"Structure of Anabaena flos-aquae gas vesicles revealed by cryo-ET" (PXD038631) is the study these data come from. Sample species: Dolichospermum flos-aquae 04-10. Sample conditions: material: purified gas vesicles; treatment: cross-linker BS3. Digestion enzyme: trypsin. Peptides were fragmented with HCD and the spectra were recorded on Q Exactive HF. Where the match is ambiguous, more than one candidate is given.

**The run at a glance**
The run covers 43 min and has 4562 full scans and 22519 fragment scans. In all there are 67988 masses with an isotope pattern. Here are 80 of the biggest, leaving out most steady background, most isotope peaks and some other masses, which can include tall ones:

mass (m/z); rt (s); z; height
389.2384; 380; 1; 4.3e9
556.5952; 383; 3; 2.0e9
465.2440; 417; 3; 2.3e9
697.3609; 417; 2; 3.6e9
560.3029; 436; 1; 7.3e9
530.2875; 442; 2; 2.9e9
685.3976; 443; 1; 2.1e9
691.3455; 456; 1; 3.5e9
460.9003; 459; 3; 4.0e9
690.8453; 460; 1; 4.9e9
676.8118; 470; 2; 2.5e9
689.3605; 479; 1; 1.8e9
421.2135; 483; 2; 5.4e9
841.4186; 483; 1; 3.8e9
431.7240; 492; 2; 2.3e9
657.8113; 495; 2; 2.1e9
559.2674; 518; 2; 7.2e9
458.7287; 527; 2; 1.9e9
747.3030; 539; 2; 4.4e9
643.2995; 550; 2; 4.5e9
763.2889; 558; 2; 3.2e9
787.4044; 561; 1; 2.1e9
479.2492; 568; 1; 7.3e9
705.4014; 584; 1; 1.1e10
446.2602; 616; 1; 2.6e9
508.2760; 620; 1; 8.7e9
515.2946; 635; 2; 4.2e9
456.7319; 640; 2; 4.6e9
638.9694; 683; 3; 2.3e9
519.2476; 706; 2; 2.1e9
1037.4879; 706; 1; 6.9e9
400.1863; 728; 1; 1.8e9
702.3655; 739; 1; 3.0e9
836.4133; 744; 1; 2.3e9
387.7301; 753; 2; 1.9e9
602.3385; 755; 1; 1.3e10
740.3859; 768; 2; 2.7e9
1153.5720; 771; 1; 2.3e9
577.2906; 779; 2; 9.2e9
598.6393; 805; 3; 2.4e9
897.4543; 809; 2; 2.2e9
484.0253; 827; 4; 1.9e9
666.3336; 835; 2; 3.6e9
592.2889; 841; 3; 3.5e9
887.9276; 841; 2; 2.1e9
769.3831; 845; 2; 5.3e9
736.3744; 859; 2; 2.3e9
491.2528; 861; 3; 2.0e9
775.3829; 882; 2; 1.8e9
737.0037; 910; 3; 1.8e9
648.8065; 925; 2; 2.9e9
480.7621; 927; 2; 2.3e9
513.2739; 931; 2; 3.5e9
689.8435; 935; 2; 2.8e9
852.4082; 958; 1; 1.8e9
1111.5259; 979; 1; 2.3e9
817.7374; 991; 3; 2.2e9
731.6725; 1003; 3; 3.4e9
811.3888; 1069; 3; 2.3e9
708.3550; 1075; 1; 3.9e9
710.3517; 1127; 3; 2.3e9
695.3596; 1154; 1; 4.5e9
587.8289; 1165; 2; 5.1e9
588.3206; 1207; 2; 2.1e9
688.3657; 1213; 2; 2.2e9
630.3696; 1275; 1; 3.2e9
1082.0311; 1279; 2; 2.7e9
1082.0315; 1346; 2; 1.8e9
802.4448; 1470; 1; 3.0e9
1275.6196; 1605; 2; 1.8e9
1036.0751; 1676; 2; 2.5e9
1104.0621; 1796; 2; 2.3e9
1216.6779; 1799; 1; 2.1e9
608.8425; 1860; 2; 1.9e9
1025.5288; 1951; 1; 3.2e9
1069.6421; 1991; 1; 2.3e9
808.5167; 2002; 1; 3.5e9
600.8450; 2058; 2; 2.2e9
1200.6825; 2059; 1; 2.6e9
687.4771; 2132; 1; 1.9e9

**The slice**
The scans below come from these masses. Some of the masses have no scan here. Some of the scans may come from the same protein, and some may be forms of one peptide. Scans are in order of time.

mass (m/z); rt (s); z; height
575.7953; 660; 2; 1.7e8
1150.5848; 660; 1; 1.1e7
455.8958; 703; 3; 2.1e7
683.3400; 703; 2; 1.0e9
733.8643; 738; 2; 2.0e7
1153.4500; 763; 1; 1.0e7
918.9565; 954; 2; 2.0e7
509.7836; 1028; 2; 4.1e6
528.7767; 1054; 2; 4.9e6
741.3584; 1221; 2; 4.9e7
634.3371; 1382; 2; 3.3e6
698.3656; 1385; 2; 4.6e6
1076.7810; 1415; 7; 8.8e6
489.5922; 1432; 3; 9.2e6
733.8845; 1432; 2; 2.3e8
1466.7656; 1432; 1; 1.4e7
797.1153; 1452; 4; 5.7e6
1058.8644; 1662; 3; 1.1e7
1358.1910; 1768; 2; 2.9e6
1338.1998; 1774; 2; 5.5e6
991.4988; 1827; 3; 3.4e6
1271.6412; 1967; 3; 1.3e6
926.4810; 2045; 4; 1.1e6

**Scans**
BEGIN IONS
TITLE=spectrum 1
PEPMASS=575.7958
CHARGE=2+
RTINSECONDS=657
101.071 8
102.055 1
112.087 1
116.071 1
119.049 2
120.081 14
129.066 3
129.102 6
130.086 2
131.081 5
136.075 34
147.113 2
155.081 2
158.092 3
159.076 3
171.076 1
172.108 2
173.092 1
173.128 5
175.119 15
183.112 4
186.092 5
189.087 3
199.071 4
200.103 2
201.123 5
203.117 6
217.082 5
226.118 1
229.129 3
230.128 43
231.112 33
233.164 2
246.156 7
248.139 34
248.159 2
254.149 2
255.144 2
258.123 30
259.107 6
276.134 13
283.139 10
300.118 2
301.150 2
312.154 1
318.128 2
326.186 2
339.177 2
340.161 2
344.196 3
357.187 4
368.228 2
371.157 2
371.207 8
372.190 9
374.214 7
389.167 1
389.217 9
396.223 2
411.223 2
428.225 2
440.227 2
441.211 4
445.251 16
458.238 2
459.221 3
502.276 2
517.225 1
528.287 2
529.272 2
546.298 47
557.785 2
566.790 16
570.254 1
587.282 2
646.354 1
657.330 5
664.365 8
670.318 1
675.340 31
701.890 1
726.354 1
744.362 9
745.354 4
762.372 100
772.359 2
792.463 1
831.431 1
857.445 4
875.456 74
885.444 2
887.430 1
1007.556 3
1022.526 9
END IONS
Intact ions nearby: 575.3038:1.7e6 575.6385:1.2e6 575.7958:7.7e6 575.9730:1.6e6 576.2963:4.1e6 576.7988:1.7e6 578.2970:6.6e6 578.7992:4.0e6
Peak annotations: y(1) = 175.119, y(2) = 246.156, y(3) = 374.214, y(4) = 445.251, y(5) = 546.298, y(6) = 675.340, y(7) = 762.372, y(8) = 875.456, y(9) = 1022.526, b(2) = 276.134, b(3) = 389.217, y(1)-NH3 = 158.092, y(2)-NH3 = 229.129, y(3)-NH3 = 357.187, y(4)-NH3 = 428.225, y(5)-H2O = 528.287, y(5)-NH3 = 529.272, y(6)-H2O = 657.330, y(7)-H2O = 744.362, y(8)-H2O = 857.445, b(2)-H2O = 258.123, b(2)-NH3 = 259.107, b(3)-H2O = 371.207, b(3)-NH3 = 372.190, b(4)-H2O = 458.238, b(4)-NH3 = 459.221, b(5)-H2O = 587.282, b(8)-H2O = 887.430, a(1) = 101.071, a(2) = 248.139, precursor-H2O++ = 566.790, internal TA-H2O = 155.081, internal AQ-CO = 172.108, internal TA = 173.092, internal LS-CO = 173.128, internal LS-H2O = 183.112, internal SE-CO = 189.087, internal SE-H2O = 199.071, internal AQ = 200.103, internal LS = 201.123, internal SE = 217.082, internal TAQ-H2O = 283.139, internal SET-H2O = 300.118, internal TAQ = 301.150, internal SET = 318.128, internal SETA = 389.167, immonium E = 102.055, immonium R-NH3 = 112.087, immonium F = 120.081
Call: QFLSETAQAR
Confidence: very strong

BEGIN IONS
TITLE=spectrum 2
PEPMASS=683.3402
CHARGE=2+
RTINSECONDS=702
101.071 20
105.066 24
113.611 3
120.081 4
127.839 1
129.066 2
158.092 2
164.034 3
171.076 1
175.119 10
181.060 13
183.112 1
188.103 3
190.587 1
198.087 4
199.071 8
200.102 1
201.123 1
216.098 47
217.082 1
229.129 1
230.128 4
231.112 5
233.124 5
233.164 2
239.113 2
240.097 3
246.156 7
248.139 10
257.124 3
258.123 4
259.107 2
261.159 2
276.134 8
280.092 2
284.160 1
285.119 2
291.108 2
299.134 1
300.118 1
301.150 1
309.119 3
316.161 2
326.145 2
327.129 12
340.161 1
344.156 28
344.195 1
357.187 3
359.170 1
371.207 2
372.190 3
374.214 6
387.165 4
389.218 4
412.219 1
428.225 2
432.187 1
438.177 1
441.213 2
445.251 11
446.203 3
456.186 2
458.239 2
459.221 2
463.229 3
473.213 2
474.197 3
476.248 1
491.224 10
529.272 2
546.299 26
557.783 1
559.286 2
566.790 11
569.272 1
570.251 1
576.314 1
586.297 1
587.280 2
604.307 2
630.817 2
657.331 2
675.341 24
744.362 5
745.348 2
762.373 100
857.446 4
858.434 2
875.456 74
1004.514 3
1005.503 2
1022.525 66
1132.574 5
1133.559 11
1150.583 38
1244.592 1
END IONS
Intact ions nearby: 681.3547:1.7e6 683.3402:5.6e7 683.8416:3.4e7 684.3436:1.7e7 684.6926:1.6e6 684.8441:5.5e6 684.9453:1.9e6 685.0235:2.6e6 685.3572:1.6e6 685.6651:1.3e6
Relative to scan 1, the neutral mass is about 215.09 Da heavier. Recurring here: that scan's y(2), y(3), y(4), y(5), y(6), y(7), y(8) and y(9). Moved by the same mass: scan 1's b(2) to 491.224 (b(4) here), b(3) to 604.307 (b(5) here).
Peak annotations: y(1) = 175.119, y(2) = 246.156, y(3) = 374.214, y(4) = 445.251, y(5) = 546.299, y(6) = 675.341, y(7) = 762.373, y(8) = 875.456, y(9) = 1022.525, y(10) = 1150.583, b(2) = 216.098, b(3) = 344.156, b(4) = 491.224, b(5) = 604.307, y(1)-NH3 = 158.092, y(2)-NH3 = 229.129, y(3)-NH3 = 357.187, y(4)-NH3 = 428.225, y(5)-NH3 = 529.272, y(6)-H2O = 657.331, y(7)-H2O = 744.362, y(7)-NH3 = 745.348, y(8)-H2O = 857.446, y(8)-NH3 = 858.434, y(9)-H2O = 1004.514, y(9)-NH3 = 1005.503, y(10)-H2O = 1132.574, y(10)-NH3 = 1133.559, y(10)-H2O++ = 566.790, y(11)-H2O++ = 630.817, b(2)-H2O = 198.087, b(2)-NH3 = 199.071, b(3)-H2O = 326.145, b(3)-NH3 = 327.129, b(4)-H2O = 473.213, b(4)-NH3 = 474.197, b(5)-H2O = 586.297, b(5)-NH3 = 587.280, a(2) = 188.103, a(3) = 316.161, a(4) = 463.229, a(5) = 576.314, internal LS-H2O = 183.112, internal AQ = 200.102, internal LS = 201.123, internal SE = 217.082, internal FL-CO = 233.164, internal QF-CO = 248.139, internal QQ = 257.124, internal FL = 261.159, internal QF = 276.134, internal TAQ = 301.150, internal TAQA = 372.190, internal QFL = 389.218, internal QFLS = 476.248, immonium Q = 101.071, immonium F = 120.081
Call: SQQFLSETAQAR
Confidence: very strong

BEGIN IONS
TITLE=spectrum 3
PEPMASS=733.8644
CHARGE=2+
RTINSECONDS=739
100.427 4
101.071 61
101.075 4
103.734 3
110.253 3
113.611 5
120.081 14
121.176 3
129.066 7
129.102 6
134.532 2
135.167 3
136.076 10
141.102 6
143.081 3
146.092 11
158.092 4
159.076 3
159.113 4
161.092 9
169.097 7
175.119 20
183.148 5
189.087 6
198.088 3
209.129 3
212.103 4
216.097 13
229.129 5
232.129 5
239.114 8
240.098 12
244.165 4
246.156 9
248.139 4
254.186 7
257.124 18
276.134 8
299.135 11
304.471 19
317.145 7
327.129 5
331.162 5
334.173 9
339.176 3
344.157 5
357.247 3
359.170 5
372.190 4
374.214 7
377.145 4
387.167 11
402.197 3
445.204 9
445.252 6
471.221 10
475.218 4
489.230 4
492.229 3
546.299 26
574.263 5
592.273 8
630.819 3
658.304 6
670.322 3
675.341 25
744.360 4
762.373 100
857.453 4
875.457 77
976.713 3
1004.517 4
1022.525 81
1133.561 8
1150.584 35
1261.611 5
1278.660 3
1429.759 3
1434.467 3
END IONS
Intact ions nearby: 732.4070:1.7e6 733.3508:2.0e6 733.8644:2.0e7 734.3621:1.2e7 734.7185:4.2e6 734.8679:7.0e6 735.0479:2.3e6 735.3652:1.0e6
Against scan 2, the neutral mass is about 101.05 Da heavier. Recurring here: that scan's y(3), y(4), y(5), y(6), y(7), y(8), y(9) and y(10). Moved by the same mass: scan 2's b(2) to 317.145 (b(3) here), b(3) to 445.204 (b(4) here), b(4) to 592.273 (b(5) here).
Peak annotations: y(1) = 175.119, y(2) = 246.156, y(3) = 374.214, y(4) = 445.252, y(5) = 546.299, y(6) = 675.341, y(7) = 762.373, y(8) = 875.457, y(9) = 1022.525, y(10) = 1150.584, b(2) = 189.087, b(3) = 317.145, b(4) = 445.204, b(5) = 592.273, y(1)-NH3 = 158.092, y(2)-NH3 = 229.129, y(7)-H2O = 744.360, y(8)-H2O = 857.453, y(9)-H2O = 1004.517, y(10)-NH3 = 1133.561, y(11)-NH3 = 1261.611, y(11)-H2O++ = 630.819, b(3)-H2O = 299.135, b(5)-H2O = 574.263, a(2) = 161.092, internal SQ-H2O = 198.088, internal SQ = 216.097, internal QF-CO = 248.139, internal QQ = 257.124, internal QF = 276.134, internal SQQ = 344.157, internal TAQA = 372.190, immonium Q = 101.071, immonium F = 120.081
Call: TSQQFLSETAQAR
Confidence: very strong

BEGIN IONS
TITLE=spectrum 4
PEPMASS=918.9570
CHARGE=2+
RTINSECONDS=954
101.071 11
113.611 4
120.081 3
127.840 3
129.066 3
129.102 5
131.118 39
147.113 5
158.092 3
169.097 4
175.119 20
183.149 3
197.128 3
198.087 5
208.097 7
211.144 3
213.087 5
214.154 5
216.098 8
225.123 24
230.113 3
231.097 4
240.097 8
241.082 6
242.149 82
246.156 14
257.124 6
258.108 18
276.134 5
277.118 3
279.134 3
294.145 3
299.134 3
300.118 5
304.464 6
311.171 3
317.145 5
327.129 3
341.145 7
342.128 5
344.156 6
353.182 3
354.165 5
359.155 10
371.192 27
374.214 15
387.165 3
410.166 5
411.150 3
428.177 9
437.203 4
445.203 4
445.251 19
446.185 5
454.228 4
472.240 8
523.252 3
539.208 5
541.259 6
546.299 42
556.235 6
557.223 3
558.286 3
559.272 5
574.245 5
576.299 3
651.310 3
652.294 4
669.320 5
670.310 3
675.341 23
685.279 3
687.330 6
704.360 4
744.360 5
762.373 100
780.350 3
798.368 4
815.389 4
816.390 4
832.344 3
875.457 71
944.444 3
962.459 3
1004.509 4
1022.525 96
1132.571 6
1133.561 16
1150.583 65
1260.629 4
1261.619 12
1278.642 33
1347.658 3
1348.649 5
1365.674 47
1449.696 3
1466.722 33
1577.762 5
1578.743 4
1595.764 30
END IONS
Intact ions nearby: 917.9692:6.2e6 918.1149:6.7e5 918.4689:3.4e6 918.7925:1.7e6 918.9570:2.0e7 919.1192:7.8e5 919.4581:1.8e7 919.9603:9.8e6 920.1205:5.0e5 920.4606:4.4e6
Against scan 3, this peptide measures about 370.19 Da heavier. Recurring here: scan 3's y(3), y(4), y(5), y(6), y(7), y(8), y(9) and y(10). Shifted by that mass: that scan's b(2) to 559.272 (b(5) here), b(3) to 687.330 (b(6) here), b(4) to 815.389 (b(7) here), b(5) to 962.459 (b(8) here).
Peak annotations: y(1) = 175.119, y(2) = 246.156, y(3) = 374.214, y(4) = 445.251, y(5) = 546.299, y(6) = 675.341, y(7) = 762.373, y(8) = 875.457, y(9) = 1022.525, y(10) = 1150.583, y(11) = 1278.642, y(12) = 1365.674, y(13) = 1466.722, y(14) = 1595.764, b(2) = 242.149, b(3) = 371.192, b(4) = 472.240, b(5) = 559.272, b(6) = 687.330, b(7) = 815.389, b(8) = 962.459, y(1)-NH3 = 158.092, y(7)-H2O = 744.360, y(9)-H2O = 1004.509, y(10)-H2O = 1132.571, y(10)-NH3 = 1133.561, y(11)-H2O = 1260.629, y(11)-NH3 = 1261.619, y(12)-H2O = 1347.658, y(12)-NH3 = 1348.649, y(13)-NH3 = 1449.696, y(14)-H2O = 1577.762, y(14)-NH3 = 1578.743, b(2)-NH3 = 225.123, b(3)-H2O = 353.182, b(3)-NH3 = 354.165, b(4)-H2O = 454.228, b(5)-H2O = 541.259, b(6)-H2O = 669.320, b(6)-NH3 = 670.310, b(7)-NH3 = 798.368, b(8)-H2O = 944.444, a(2) = 214.154, internal SQ-H2O = 198.087, internal ET-H2O = 213.087, internal SQ = 216.098, internal QE-CO = 230.113, internal ET = 231.097, internal QE-H2O = 240.097, internal QQ = 257.124, internal QE = 258.108, internal QF = 276.134, internal TSQ-H2O = 299.134, internal TSQ = 317.145, internal QET-H2O = 341.145, internal SQQ = 344.156, internal QET = 359.155, internal TSQQ = 445.203, internal QETS = 446.185, immonium Q = 101.071, immonium F = 120.081, b(7) 13C = 816.390
Call: LQETSQQFLSETAQAR
Confidence: very strong

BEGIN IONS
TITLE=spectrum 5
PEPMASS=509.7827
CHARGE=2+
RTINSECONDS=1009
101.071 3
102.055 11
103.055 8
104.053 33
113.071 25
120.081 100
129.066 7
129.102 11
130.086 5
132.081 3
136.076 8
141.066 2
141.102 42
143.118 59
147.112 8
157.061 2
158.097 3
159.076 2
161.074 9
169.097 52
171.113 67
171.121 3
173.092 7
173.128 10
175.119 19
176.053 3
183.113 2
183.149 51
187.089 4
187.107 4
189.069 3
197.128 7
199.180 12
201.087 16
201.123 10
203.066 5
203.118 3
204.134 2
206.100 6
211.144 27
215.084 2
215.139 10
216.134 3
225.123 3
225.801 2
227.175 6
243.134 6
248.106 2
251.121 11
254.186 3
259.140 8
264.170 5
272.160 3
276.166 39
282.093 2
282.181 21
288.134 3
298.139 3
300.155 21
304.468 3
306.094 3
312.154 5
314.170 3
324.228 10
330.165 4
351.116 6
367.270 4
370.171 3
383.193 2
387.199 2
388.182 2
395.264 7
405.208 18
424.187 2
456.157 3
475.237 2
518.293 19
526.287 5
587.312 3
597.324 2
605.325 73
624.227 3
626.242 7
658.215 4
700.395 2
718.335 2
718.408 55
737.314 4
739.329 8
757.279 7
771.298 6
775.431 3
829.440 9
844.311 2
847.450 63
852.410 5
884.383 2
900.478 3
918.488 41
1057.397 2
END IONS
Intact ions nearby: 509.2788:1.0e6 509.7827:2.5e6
Peak annotations: y(1) = 175.119, y(2) = 276.166, y(3) = 405.208, y(4) = 518.293, y(5) = 605.325, y(6) = 718.408, y(7) = 847.450, y(8) = 918.488, b(2) = 171.113, b(3) = 300.155, y(2)-NH3 = 259.140, y(3)-H2O = 387.199, y(3)-NH3 = 388.182, y(5)-H2O = 587.312, y(6)-H2O = 700.395, y(7)-H2O = 829.440, y(8)-H2O = 900.478, a(2) = 143.118, a(3) = 272.160, internal AE-CO = 173.092, internal LS-CO = 173.128, internal LS-H2O = 183.113, internal AE = 201.087, internal LS = 201.123, internal EL-CO = 215.139, internal EL-H2O = 225.123, internal EL = 243.134, internal ELS-H2O = 312.154, internal AEL = 314.170, internal ELS = 330.165, immonium E = 102.055
Call: VAELSLETR selected as M+1
Confidence: very strong

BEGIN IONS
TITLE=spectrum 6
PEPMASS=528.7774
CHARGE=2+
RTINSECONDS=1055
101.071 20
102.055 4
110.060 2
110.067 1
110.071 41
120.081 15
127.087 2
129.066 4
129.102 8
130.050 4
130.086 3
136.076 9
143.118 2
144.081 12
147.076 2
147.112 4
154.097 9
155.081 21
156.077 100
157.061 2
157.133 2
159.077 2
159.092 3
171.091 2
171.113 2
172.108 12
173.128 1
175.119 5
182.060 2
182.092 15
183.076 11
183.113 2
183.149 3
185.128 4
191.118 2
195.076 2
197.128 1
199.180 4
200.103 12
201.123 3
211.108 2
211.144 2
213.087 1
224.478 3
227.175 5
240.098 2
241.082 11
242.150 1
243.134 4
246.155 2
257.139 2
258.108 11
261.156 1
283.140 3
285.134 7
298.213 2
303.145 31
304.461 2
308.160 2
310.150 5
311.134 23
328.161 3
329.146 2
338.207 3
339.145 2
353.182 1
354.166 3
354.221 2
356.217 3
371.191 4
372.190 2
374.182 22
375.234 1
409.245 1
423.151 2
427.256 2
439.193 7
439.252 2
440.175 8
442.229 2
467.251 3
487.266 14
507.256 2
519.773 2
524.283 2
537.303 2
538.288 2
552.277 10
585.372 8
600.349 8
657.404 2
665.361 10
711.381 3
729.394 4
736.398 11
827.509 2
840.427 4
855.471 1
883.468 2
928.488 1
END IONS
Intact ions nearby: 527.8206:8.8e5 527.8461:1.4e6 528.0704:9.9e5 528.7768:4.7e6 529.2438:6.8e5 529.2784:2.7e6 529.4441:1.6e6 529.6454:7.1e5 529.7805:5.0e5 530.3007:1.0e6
Peak annotations: y(1) = 156.077, y(2) = 303.145, y(3) = 374.182, y(4) = 487.266, y(5) = 600.349, y(6) = 729.394, y(8) = 928.488, b(2) = 200.103, b(3) = 328.161, y(2)-H2O = 285.134, y(6)-H2O = 711.381, y(7)-NH3 = 840.427, b(2)-H2O = 182.092, b(2)-NH3 = 183.076, b(3)-H2O = 310.150, b(3)-NH3 = 311.134, b(4)-H2O = 439.193, b(4)-NH3 = 440.175, b(5)-H2O = 552.277, b(6)-H2O = 665.361, b(7)-H2O = 736.398, b(8)-H2O = 883.468, a(1) = 101.071, a(2) = 172.108, precursor-H2O++ = 519.773, internal LA-CO = 157.133, internal LA = 185.128, internal LL-CO = 199.180, internal LL = 227.175, internal QE-H2O = 240.098, internal EL = 243.134, internal QE = 258.108, internal LLA = 298.213, internal AQE = 329.146, internal ELL-H2O = 338.207, internal QEL-H2O = 353.182, internal ELL = 356.217, internal QEL = 371.191, internal ELLA = 427.256, internal AQEL = 442.229, immonium E = 102.055, immonium H = 110.071, immonium F = 120.081
Call: QAQELLAFH
Confidence: very strong

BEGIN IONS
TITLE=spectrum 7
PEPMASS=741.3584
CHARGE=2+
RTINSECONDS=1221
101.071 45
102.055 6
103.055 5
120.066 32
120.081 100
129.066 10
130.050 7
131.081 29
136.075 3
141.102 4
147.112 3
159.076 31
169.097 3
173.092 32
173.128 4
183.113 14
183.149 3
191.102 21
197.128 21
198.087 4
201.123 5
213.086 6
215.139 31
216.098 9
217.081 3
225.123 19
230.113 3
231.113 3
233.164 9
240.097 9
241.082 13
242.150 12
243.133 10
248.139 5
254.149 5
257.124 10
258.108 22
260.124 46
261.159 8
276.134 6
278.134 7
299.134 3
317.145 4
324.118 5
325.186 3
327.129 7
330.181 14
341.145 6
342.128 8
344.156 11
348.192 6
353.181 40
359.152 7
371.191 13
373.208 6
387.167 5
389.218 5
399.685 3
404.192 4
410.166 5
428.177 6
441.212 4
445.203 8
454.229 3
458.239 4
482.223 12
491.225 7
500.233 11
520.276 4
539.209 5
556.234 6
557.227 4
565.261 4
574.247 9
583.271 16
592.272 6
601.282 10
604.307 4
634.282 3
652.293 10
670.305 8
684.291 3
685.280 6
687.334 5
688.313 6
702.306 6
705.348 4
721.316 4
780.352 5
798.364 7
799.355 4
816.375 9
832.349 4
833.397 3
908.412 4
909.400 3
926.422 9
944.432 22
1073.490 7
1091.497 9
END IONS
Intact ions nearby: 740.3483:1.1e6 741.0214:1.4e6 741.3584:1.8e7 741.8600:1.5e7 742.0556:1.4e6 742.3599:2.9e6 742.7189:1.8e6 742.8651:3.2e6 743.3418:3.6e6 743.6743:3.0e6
Peak annotations: y(1) = 120.066, y(2) = 191.102, y(3) = 278.134, b(2) = 243.133, b(3) = 371.191, b(4) = 500.233, b(5) = 601.282, b(6) = 688.313, b(7) = 816.375, b(8) = 944.432, b(9) = 1091.497, y(2)-H2O = 173.092, y(3)-H2O = 260.124, y(4)-H2O = 373.208, y(5)-H2O = 520.276, b(2)-H2O = 225.123, b(3)-H2O = 353.181, b(4)-H2O = 482.223, b(5)-H2O = 583.271, b(6)-H2O = 670.305, b(7)-H2O = 798.364, b(8)-H2O = 926.422, b(9)-H2O = 1073.490, a(1) = 102.055, a(2) = 215.139, internal SA-CO = 131.081, internal SA = 159.076, internal LS-CO = 173.128, internal LS-H2O = 183.113, internal SQ-H2O = 198.087, internal LS = 201.123, internal SQ = 216.098, internal QE-CO = 230.113, internal FL-CO = 233.164, internal QE-H2O = 240.097, internal LQ = 242.150, internal QF-CO = 248.139, internal QQ = 257.124, internal QE = 258.108, internal FL = 261.159, internal QF = 276.134, internal TSQ-H2O = 299.134, internal TSQ = 317.145, internal FLS-H2O = 330.181, internal QET-H2O = 341.145, internal SQQ = 344.156, internal FLS = 348.192, internal QET = 359.152, internal QFL = 389.218, internal QQF = 404.192, internal TSQQ = 445.203, internal SQQF = 491.225, immonium Q = 101.071, immonium F = 120.081
Call: ELQETSQQFLSAT
Confidence: very strong

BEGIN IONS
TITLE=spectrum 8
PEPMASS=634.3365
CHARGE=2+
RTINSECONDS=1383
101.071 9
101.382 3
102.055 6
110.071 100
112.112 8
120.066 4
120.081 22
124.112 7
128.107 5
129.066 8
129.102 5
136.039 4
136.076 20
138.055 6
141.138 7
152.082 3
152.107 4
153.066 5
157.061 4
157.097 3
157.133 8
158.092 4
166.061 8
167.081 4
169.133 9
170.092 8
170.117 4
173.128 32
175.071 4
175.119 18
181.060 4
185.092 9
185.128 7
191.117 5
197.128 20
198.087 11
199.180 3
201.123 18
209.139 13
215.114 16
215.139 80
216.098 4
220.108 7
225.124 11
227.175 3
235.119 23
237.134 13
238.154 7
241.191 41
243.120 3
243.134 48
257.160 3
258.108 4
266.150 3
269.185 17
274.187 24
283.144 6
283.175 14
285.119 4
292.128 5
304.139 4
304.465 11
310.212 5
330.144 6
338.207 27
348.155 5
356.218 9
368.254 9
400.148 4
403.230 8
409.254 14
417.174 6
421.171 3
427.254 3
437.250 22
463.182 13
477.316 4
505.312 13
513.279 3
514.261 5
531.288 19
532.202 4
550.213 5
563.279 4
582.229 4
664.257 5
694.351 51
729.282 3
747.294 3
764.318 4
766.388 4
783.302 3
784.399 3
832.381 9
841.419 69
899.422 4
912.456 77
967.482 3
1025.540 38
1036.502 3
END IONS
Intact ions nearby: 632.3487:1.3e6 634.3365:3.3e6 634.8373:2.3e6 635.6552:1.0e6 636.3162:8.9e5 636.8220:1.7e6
Peak annotations: y(1) = 175.119, y(2) = 274.187, y(3) = 403.230, y(4) = 531.288, y(5) = 694.351, y(6) = 841.419, y(7) = 912.456, y(8) = 1025.540, y(8)++ = 513.279, b(2) = 243.134, b(3) = 356.218, b(4) = 427.254, y(1)-NH3 = 158.092, y(2)-NH3 = 257.160, y(4)-NH3 = 514.261, b(2)-H2O = 225.124, b(3)-H2O = 338.207, a(1) = 102.055, a(2) = 215.139, internal LA-CO = 157.133, internal LA = 185.128, internal LL-CO = 199.180, internal LL = 227.175, internal QE = 258.108, internal YQ = 292.128, internal YQE = 421.171, immonium Q = 101.071, immonium F = 120.081, immonium Y = 136.076
Call: ELLAFYQEVR
Confidence: very strong

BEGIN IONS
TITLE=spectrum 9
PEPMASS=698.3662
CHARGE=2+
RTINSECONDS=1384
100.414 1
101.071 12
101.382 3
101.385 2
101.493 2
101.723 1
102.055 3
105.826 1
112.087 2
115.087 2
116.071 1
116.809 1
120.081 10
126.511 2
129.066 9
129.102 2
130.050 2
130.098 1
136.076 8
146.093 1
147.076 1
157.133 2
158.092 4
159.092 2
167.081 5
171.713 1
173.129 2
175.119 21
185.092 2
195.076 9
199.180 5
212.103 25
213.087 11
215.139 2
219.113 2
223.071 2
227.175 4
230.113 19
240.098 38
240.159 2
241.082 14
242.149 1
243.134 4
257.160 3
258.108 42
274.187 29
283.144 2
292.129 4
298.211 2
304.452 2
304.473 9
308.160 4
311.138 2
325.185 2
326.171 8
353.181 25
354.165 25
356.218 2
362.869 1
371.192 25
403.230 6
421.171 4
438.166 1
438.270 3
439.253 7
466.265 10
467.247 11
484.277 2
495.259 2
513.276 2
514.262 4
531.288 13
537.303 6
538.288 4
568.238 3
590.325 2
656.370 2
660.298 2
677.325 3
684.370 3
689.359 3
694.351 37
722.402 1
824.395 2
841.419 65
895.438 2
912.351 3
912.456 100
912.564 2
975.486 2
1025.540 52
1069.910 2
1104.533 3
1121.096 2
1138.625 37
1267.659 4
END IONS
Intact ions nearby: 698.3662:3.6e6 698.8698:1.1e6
Against scan 8, this peptide measures about 128.06 Da heavier. The peaks in common include that scan's y(2), y(3), y(4), y(5), y(6), y(7), y(8) and y(8)++. Moved by the same mass: scan 8's b(2) to 371.192 (b(3) here), b(3) to 484.277 (b(4) here).
Peak annotations: y(1) = 175.119, y(2) = 274.187, y(3) = 403.230, y(4) = 531.288, y(5) = 694.351, y(6) = 841.419, y(7) = 912.456, y(8) = 1025.540, y(8)++ = 513.276, y(9) = 1138.625, y(10) = 1267.659, b(2) = 258.108, b(3) = 371.192, b(4) = 484.277, y(1)-NH3 = 158.092, y(2)-NH3 = 257.160, y(4)-NH3 = 514.262, y(5)-NH3 = 677.325, y(6)-NH3 = 824.395, y(7)-NH3 = 895.438, b(2)-H2O = 240.098, b(2)-NH3 = 241.082, b(3)-H2O = 353.181, b(3)-NH3 = 354.165, b(4)-H2O = 466.265, b(4)-NH3 = 467.247, b(5)-H2O = 537.303, b(5)-NH3 = 538.288, b(6)-H2O = 684.370, b(8)-H2O = 975.486, b(9)-H2O = 1104.533, a(1) = 101.071, a(2) = 230.113, precursor-H2O++ = 689.359, internal LL-CO = 199.180, internal EL-CO = 215.139, internal AF = 219.113, internal LL = 227.175, internal EL = 243.134, internal FY-CO = 283.144, internal YQ = 292.129, internal LLA = 298.211, internal FY = 311.138, internal ELL = 356.218, internal YQE = 421.171, internal LAFY = 495.259, internal FYQE = 568.238, immonium E = 102.055, immonium R-NH3 = 112.087, immonium F = 120.081, immonium Y = 136.076
Call: QELLAFYQEVR
Confidence: very strong

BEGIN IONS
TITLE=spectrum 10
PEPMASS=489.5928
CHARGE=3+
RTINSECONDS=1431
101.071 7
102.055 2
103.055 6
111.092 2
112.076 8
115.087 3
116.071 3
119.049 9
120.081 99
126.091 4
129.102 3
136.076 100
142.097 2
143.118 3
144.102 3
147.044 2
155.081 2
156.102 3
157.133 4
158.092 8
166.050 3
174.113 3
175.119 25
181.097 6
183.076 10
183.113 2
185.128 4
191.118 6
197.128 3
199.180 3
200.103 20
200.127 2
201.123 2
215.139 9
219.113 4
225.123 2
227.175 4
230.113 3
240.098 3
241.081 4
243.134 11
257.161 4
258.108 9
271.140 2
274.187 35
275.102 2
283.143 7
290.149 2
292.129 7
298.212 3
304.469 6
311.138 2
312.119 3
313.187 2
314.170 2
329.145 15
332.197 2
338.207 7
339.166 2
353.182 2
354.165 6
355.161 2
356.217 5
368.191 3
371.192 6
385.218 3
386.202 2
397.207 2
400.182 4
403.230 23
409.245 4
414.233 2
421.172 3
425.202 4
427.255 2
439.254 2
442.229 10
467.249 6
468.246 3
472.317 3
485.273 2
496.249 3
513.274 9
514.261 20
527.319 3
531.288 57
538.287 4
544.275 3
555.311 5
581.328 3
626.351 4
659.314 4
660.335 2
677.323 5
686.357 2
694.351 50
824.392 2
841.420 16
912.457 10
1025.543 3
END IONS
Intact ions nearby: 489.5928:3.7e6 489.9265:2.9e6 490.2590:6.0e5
Relative to scan 9, this peptide measures about 71.04 Da heavier. Recurring here: scan 9's y(2), y(3), y(4), y(5), y(6), y(7), y(8) and y(8)++. Shifted by that mass: that scan's b(2) to 329.145 (b(3) here), b(3) to 442.229 (b(4) here), b(4) to 555.311 (b(5) here).
Peak annotations: y(1) = 175.119, y(2) = 274.187, y(3) = 403.230, y(4) = 531.288, y(5) = 694.351, y(6) = 841.420, y(7) = 912.457, y(8) = 1025.543, y(8)++ = 513.274, b(2) = 200.103, b(3) = 329.145, b(4) = 442.229, b(5) = 555.311, b(6) = 626.351, y(1)-NH3 = 158.092, y(2)-NH3 = 257.161, y(3)-H2O = 385.218, y(3)-NH3 = 386.202, y(4)-NH3 = 514.261, y(5)-NH3 = 677.323, y(5)-NH3++ = 339.166, y(6)-NH3 = 824.392, b(2)-NH3 = 183.076, b(3)-H2O = 311.138, b(3)-NH3 = 312.119, b(4)-NH3 = 425.202, b(5)-NH3 = 538.287, a(4) = 414.233, a(5) = 527.319, internal LA-CO = 157.133, internal LA = 185.128, internal AF-CO = 191.118, internal LL-CO = 199.180, internal EL-CO = 215.139, internal AF = 219.113, internal EL-H2O = 225.123, internal LL = 227.175, internal QE-CO = 230.113, internal QE-H2O = 240.098, internal EL = 243.134, internal QE = 258.108, internal YQ = 292.129, internal LLA = 298.212, internal LAF = 332.197, internal ELL-H2O = 338.207, internal QEL-H2O = 353.182, internal ELL = 356.217, internal QEL = 371.192, internal YQE = 421.172, internal ELLA = 427.255, immonium Q = 101.071, immonium E = 102.055, immonium F = 120.081, immonium Y = 136.076
Call: AQELLAFYQEVR
Confidence: very strong

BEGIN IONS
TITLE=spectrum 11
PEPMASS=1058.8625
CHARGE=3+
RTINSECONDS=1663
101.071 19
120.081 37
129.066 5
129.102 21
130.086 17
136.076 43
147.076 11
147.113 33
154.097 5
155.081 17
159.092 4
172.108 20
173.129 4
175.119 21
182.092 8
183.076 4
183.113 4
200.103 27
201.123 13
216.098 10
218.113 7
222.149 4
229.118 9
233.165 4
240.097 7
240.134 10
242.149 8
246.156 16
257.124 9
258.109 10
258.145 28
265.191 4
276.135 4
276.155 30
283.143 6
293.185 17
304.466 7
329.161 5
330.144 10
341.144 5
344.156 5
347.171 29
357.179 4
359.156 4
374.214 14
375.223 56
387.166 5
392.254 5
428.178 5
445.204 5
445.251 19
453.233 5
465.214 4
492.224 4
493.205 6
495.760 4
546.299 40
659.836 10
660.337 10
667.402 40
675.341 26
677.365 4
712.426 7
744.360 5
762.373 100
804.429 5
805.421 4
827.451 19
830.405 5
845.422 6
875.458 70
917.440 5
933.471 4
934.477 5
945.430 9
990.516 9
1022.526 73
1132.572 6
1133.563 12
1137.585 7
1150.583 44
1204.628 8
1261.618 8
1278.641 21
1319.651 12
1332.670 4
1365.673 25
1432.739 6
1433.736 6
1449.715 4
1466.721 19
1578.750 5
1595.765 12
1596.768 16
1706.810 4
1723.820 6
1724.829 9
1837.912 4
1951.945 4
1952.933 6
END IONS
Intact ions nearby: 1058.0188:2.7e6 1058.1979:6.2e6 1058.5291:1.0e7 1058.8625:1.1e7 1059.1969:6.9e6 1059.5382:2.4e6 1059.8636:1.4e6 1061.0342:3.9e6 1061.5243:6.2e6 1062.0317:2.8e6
Peak annotations: y(1) = 175.119, y(2) = 246.156, y(3) = 374.214, y(4) = 445.251, y(5) = 546.299, y(6) = 675.341, y(7) = 762.373, y(8) = 875.458, y(9) = 1022.526, y(10) = 1150.583, y(11) = 1278.641, y(12) = 1365.673, y(13) = 1466.721, y(14) = 1595.765, b(2) = 200.103, y(7)-H2O = 744.360, y(10)-H2O = 1132.572, y(10)-NH3 = 1133.563, y(11)-NH3 = 1261.618, y(14)-NH3 = 1578.750, b(2)-H2O = 182.092, b(2)-NH3 = 183.076, a(1) = 101.071, a(2) = 172.108, internal LS-CO = 173.129, internal LS-H2O = 183.113, internal LS = 201.123, internal SQ = 216.098, internal EV = 229.118, internal QE-H2O = 240.097, internal QQ = 257.124, internal QE = 258.109, internal QF = 276.135, internal SQQ = 344.156, internal QEV = 357.179, internal TSQQ = 445.204, immonium F = 120.081, immonium Y = 136.076, y(14) 13C = 1596.768
Call: QAQELLAFYQEVRETSQQFLSETAQAR selected as M+3
Confidence: very strong

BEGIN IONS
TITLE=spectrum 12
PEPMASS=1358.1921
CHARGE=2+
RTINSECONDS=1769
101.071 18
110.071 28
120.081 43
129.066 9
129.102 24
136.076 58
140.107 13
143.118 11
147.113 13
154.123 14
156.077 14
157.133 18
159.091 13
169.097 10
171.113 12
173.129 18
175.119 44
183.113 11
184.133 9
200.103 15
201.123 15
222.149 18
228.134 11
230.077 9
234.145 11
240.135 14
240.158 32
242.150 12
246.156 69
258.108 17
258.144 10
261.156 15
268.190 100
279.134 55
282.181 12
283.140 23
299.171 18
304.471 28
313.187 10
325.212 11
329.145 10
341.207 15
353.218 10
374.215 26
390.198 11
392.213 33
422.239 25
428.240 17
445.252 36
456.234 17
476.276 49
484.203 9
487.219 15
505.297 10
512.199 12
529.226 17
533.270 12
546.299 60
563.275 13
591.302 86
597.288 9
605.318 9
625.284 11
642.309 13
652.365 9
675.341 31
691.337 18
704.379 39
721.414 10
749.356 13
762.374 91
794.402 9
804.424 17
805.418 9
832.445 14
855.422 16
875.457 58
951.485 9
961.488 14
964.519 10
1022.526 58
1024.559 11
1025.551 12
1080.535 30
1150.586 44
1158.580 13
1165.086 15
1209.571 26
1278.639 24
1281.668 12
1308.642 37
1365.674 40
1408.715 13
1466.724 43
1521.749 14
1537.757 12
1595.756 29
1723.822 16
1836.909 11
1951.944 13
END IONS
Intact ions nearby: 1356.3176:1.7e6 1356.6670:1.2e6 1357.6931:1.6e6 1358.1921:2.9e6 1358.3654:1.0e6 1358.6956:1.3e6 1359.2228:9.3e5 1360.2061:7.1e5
Relative to scan 3, this peptide measures about 1248.66 Da heavier. Recurring here: that scan's y(3), y(4), y(5), y(6), y(7), y(8), y(9) and y(10).
Peak annotations: y(1) = 175.119, y(2) = 246.156, y(3) = 374.215, y(4) = 445.252, y(5) = 546.299, y(6) = 675.341, y(7) = 762.374, y(8) = 875.457, y(9) = 1022.526, y(10) = 1150.586, y(11) = 1278.639, y(12) = 1365.674, y(13) = 1466.724, y(14) = 1595.756, b(8) = 964.519, immonium Q = 101.071, immonium F = 120.081, immonium Y = 136.076
Call: LLAFYQEVRETSQQFLSETAQAR
Confidence: very strong

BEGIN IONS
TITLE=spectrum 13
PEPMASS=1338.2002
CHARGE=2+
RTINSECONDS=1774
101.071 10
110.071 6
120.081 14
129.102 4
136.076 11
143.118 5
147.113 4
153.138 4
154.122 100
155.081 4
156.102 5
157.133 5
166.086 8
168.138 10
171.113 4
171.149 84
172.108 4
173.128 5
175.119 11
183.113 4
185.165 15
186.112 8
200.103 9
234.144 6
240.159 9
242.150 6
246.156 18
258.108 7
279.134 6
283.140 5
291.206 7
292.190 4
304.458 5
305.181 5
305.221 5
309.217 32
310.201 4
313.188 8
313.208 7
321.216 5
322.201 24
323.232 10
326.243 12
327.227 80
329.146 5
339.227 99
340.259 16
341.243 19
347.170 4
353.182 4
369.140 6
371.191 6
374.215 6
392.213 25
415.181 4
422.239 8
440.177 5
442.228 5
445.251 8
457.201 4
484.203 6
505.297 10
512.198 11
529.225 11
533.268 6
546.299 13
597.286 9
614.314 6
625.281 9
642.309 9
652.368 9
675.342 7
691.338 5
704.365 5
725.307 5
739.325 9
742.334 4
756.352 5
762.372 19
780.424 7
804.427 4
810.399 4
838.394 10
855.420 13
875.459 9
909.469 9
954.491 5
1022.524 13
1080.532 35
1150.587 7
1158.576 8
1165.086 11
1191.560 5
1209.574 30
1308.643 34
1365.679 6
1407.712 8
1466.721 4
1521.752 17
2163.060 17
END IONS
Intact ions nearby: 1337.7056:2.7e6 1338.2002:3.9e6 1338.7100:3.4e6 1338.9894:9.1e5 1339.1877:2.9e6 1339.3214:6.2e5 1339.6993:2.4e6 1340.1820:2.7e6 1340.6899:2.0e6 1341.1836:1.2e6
Relative to scan 4, this peptide measures about 838.49 Da heavier. The peaks in common include that scan's y(5), y(6), y(7), y(8), y(9), y(10), y(12) and y(13).
Peak annotations: y(1) = 175.119, y(2) = 246.156, y(3) = 374.215, y(4) = 445.251, y(5) = 546.299, y(6) = 675.342, y(7) = 762.372, y(8) = 875.459, y(9) = 1022.524, y(10) = 1150.587, y(12) = 1365.679, y(13) = 1466.721, immonium Q = 101.071, immonium H = 110.071, immonium F = 120.081
Call: LLAFHKELQETSQQFLSETAQAR
Confidence: strong

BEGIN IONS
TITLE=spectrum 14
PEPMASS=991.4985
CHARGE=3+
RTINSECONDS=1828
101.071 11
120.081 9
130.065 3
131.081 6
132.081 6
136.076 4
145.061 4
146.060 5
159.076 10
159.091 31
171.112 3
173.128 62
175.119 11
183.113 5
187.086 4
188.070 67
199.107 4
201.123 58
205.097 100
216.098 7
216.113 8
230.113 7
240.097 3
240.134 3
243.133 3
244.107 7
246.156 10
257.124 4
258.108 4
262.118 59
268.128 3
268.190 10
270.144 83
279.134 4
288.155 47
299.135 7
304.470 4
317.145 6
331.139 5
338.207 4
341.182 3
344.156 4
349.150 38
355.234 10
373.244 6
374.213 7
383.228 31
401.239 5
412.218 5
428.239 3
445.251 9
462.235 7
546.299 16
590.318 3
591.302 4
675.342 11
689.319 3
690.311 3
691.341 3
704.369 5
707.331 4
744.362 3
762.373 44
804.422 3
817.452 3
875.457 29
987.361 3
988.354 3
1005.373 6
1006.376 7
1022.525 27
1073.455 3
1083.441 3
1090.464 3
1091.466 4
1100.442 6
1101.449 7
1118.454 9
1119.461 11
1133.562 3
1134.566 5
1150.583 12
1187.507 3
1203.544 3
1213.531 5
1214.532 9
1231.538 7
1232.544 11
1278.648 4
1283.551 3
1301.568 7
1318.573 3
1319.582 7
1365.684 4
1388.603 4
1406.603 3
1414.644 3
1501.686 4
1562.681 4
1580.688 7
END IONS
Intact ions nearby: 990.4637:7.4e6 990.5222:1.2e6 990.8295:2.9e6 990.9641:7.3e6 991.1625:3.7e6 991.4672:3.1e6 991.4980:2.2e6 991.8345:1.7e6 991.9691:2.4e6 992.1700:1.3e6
Relative to scan 12, the neutral mass is about 257.10 Da heavier. Recurring here: that scan's y(5), y(6), y(7), y(8), y(9), y(10), y(11) and y(12).
Peak annotations: y(1) = 175.119, y(2) = 246.156, y(3) = 374.213, y(4) = 445.251, y(5) = 546.299, y(6) = 675.342, y(7) = 762.373, y(8) = 875.457, y(9) = 1022.525, y(10) = 1150.583, y(11) = 1278.648, y(12) = 1365.684, b(2) = 258.108, y(7)-H2O = 744.362, y(10)-NH3 = 1133.562, b(2)-H2O = 240.097, a(1) = 101.071, a(2) = 230.113, immonium F = 120.081, immonium Y = 136.076
Call: QELLAFYQEVRETSQQFLSETAQAR
Confidence: very strong

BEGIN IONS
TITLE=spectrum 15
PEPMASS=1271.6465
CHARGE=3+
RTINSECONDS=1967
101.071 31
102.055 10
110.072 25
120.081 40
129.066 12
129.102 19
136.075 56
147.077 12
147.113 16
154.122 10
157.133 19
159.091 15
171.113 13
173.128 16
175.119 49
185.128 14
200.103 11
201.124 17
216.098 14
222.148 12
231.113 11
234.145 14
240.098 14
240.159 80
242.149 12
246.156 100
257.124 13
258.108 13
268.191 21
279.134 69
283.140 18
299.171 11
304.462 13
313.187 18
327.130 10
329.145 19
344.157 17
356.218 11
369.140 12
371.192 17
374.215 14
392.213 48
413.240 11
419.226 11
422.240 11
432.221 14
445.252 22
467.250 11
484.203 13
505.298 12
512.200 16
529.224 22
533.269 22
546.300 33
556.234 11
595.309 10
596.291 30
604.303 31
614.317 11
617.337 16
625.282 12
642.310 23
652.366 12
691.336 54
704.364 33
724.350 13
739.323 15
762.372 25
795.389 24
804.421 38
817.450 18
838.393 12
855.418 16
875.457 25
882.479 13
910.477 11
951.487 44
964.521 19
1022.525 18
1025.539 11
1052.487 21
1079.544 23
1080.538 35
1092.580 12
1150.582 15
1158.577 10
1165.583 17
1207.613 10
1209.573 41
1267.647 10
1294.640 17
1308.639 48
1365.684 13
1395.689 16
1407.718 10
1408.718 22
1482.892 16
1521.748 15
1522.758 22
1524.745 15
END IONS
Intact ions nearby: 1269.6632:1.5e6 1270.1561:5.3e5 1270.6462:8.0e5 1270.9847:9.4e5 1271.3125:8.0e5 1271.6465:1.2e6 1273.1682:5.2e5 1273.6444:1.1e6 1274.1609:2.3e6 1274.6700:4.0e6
Peak annotations: y(1) = 175.119, y(2) = 246.156, y(3) = 374.215, y(4) = 445.252, y(5) = 546.300, y(7) = 762.372, y(8) = 875.457, y(9) = 1022.525, y(10) = 1150.582, y(12) = 1365.684, b(2) = 185.128, b(3) = 313.187, b(22)++ = 1267.647, b(9)-NH3 = 951.487, b(10)-H2O = 1079.544, b(10)-NH3 = 1080.538, a(2) = 157.133, internal QAE = 329.145, internal SQQ = 344.157, internal ELL = 356.218, internal QEL = 371.192, immonium Q = 101.071, immonium E = 102.055, immonium F = 120.081, immonium Y = 136.075
Call: IAQAEKQAQELLAFYQEVRETSQQFLSETAQAR selected as M+1
Confidence: strong

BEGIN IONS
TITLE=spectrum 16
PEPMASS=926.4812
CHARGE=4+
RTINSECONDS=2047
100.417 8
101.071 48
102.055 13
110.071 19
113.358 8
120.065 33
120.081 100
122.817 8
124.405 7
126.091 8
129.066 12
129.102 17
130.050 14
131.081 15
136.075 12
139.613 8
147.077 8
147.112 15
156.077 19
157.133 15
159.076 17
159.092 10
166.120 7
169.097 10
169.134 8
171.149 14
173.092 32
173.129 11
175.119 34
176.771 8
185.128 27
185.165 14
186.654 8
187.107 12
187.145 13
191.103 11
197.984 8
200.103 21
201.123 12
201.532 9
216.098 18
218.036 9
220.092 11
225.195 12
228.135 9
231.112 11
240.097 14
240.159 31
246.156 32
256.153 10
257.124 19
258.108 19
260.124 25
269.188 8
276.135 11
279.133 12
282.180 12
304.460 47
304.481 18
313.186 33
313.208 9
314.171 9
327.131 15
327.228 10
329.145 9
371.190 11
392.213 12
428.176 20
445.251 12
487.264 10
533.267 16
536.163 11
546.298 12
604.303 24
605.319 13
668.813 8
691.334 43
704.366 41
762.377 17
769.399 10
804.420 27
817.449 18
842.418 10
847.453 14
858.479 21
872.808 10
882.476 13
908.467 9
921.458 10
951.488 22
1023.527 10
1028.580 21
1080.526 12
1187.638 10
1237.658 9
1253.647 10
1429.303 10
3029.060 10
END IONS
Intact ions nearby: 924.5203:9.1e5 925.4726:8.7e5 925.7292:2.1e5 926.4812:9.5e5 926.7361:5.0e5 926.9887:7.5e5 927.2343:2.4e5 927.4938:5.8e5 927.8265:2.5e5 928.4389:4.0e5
Peak annotations: y(1) = 175.119, y(2) = 246.156, y(5) = 533.267, y(6) = 604.303, y(7) = 691.334, y(8) = 804.420, y(9) = 951.488, y(19)++ = 1080.526, b(2) = 185.128, b(3) = 313.186, a(2) = 157.133, internal ADA = 258.108, internal SAT = 260.124, internal QAE = 329.145, internal QEL = 371.190, immonium Q = 101.071, immonium E = 102.055, immonium H = 110.071, immonium F = 120.081
Call: IAQAEKQAQELLAFHKELQETSQQFLSATADAR selected as M+2
Confidence: strong

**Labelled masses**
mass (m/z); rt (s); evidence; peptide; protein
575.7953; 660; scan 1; QFLSETAQAR; gvpC
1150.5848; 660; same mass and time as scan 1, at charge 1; QFLSETAQAR; gvpC
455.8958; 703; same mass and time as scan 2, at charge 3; SQQFLSETAQAR; gvpC
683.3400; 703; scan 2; SQQFLSETAQAR; gvpC
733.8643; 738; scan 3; TSQQFLSETAQAR; gvpC
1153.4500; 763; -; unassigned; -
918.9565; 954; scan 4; LQETSQQFLSETAQAR; gvpC
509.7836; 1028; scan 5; VAELSLETR selected as M+1; gvpC
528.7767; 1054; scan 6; QAQELLAFH; gvpC
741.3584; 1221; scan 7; ELQETSQQFLSAT; gvpC
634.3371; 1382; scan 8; ELLAFYQEVR; gvpC
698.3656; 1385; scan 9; QELLAFYQEVR; gvpC
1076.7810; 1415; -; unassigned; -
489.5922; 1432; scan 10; AQELLAFYQEVR; gvpC
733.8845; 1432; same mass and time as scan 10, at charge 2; AQELLAFYQEVR; gvpC
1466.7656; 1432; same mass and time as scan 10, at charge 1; AQELLAFYQEVR; gvpC
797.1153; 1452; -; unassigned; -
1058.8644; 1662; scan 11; QAQELLAFYQEVRETSQQFLSETAQAR selected as M+3; gvpC
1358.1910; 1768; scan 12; LLAFYQEVRETSQQFLSETAQAR; gvpC
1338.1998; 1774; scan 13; LLAFHKELQETSQQFLSETAQAR; gvpC
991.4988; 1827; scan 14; QELLAFYQEVRETSQQFLSETAQAR; gvpC
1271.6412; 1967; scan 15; IAQAEKQAQELLAFYQEVRETSQQFLSETAQAR selected as M+1; gvpC
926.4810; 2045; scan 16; IAQAEKQAQELLAFHKELQETSQQFLSATADAR selected as M+2; gvpC

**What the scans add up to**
- Scans 1, 2, 3, 4, 5, 6, 7, 8, 9, 10, 11, 12, 13, 14, 15 and 16: 16 peptides of Gas vesicle protein GvpC (gvpC, A0ACC7S114). These scans cover residues 19-27, 55-70 and 77-169 of its 193 residues.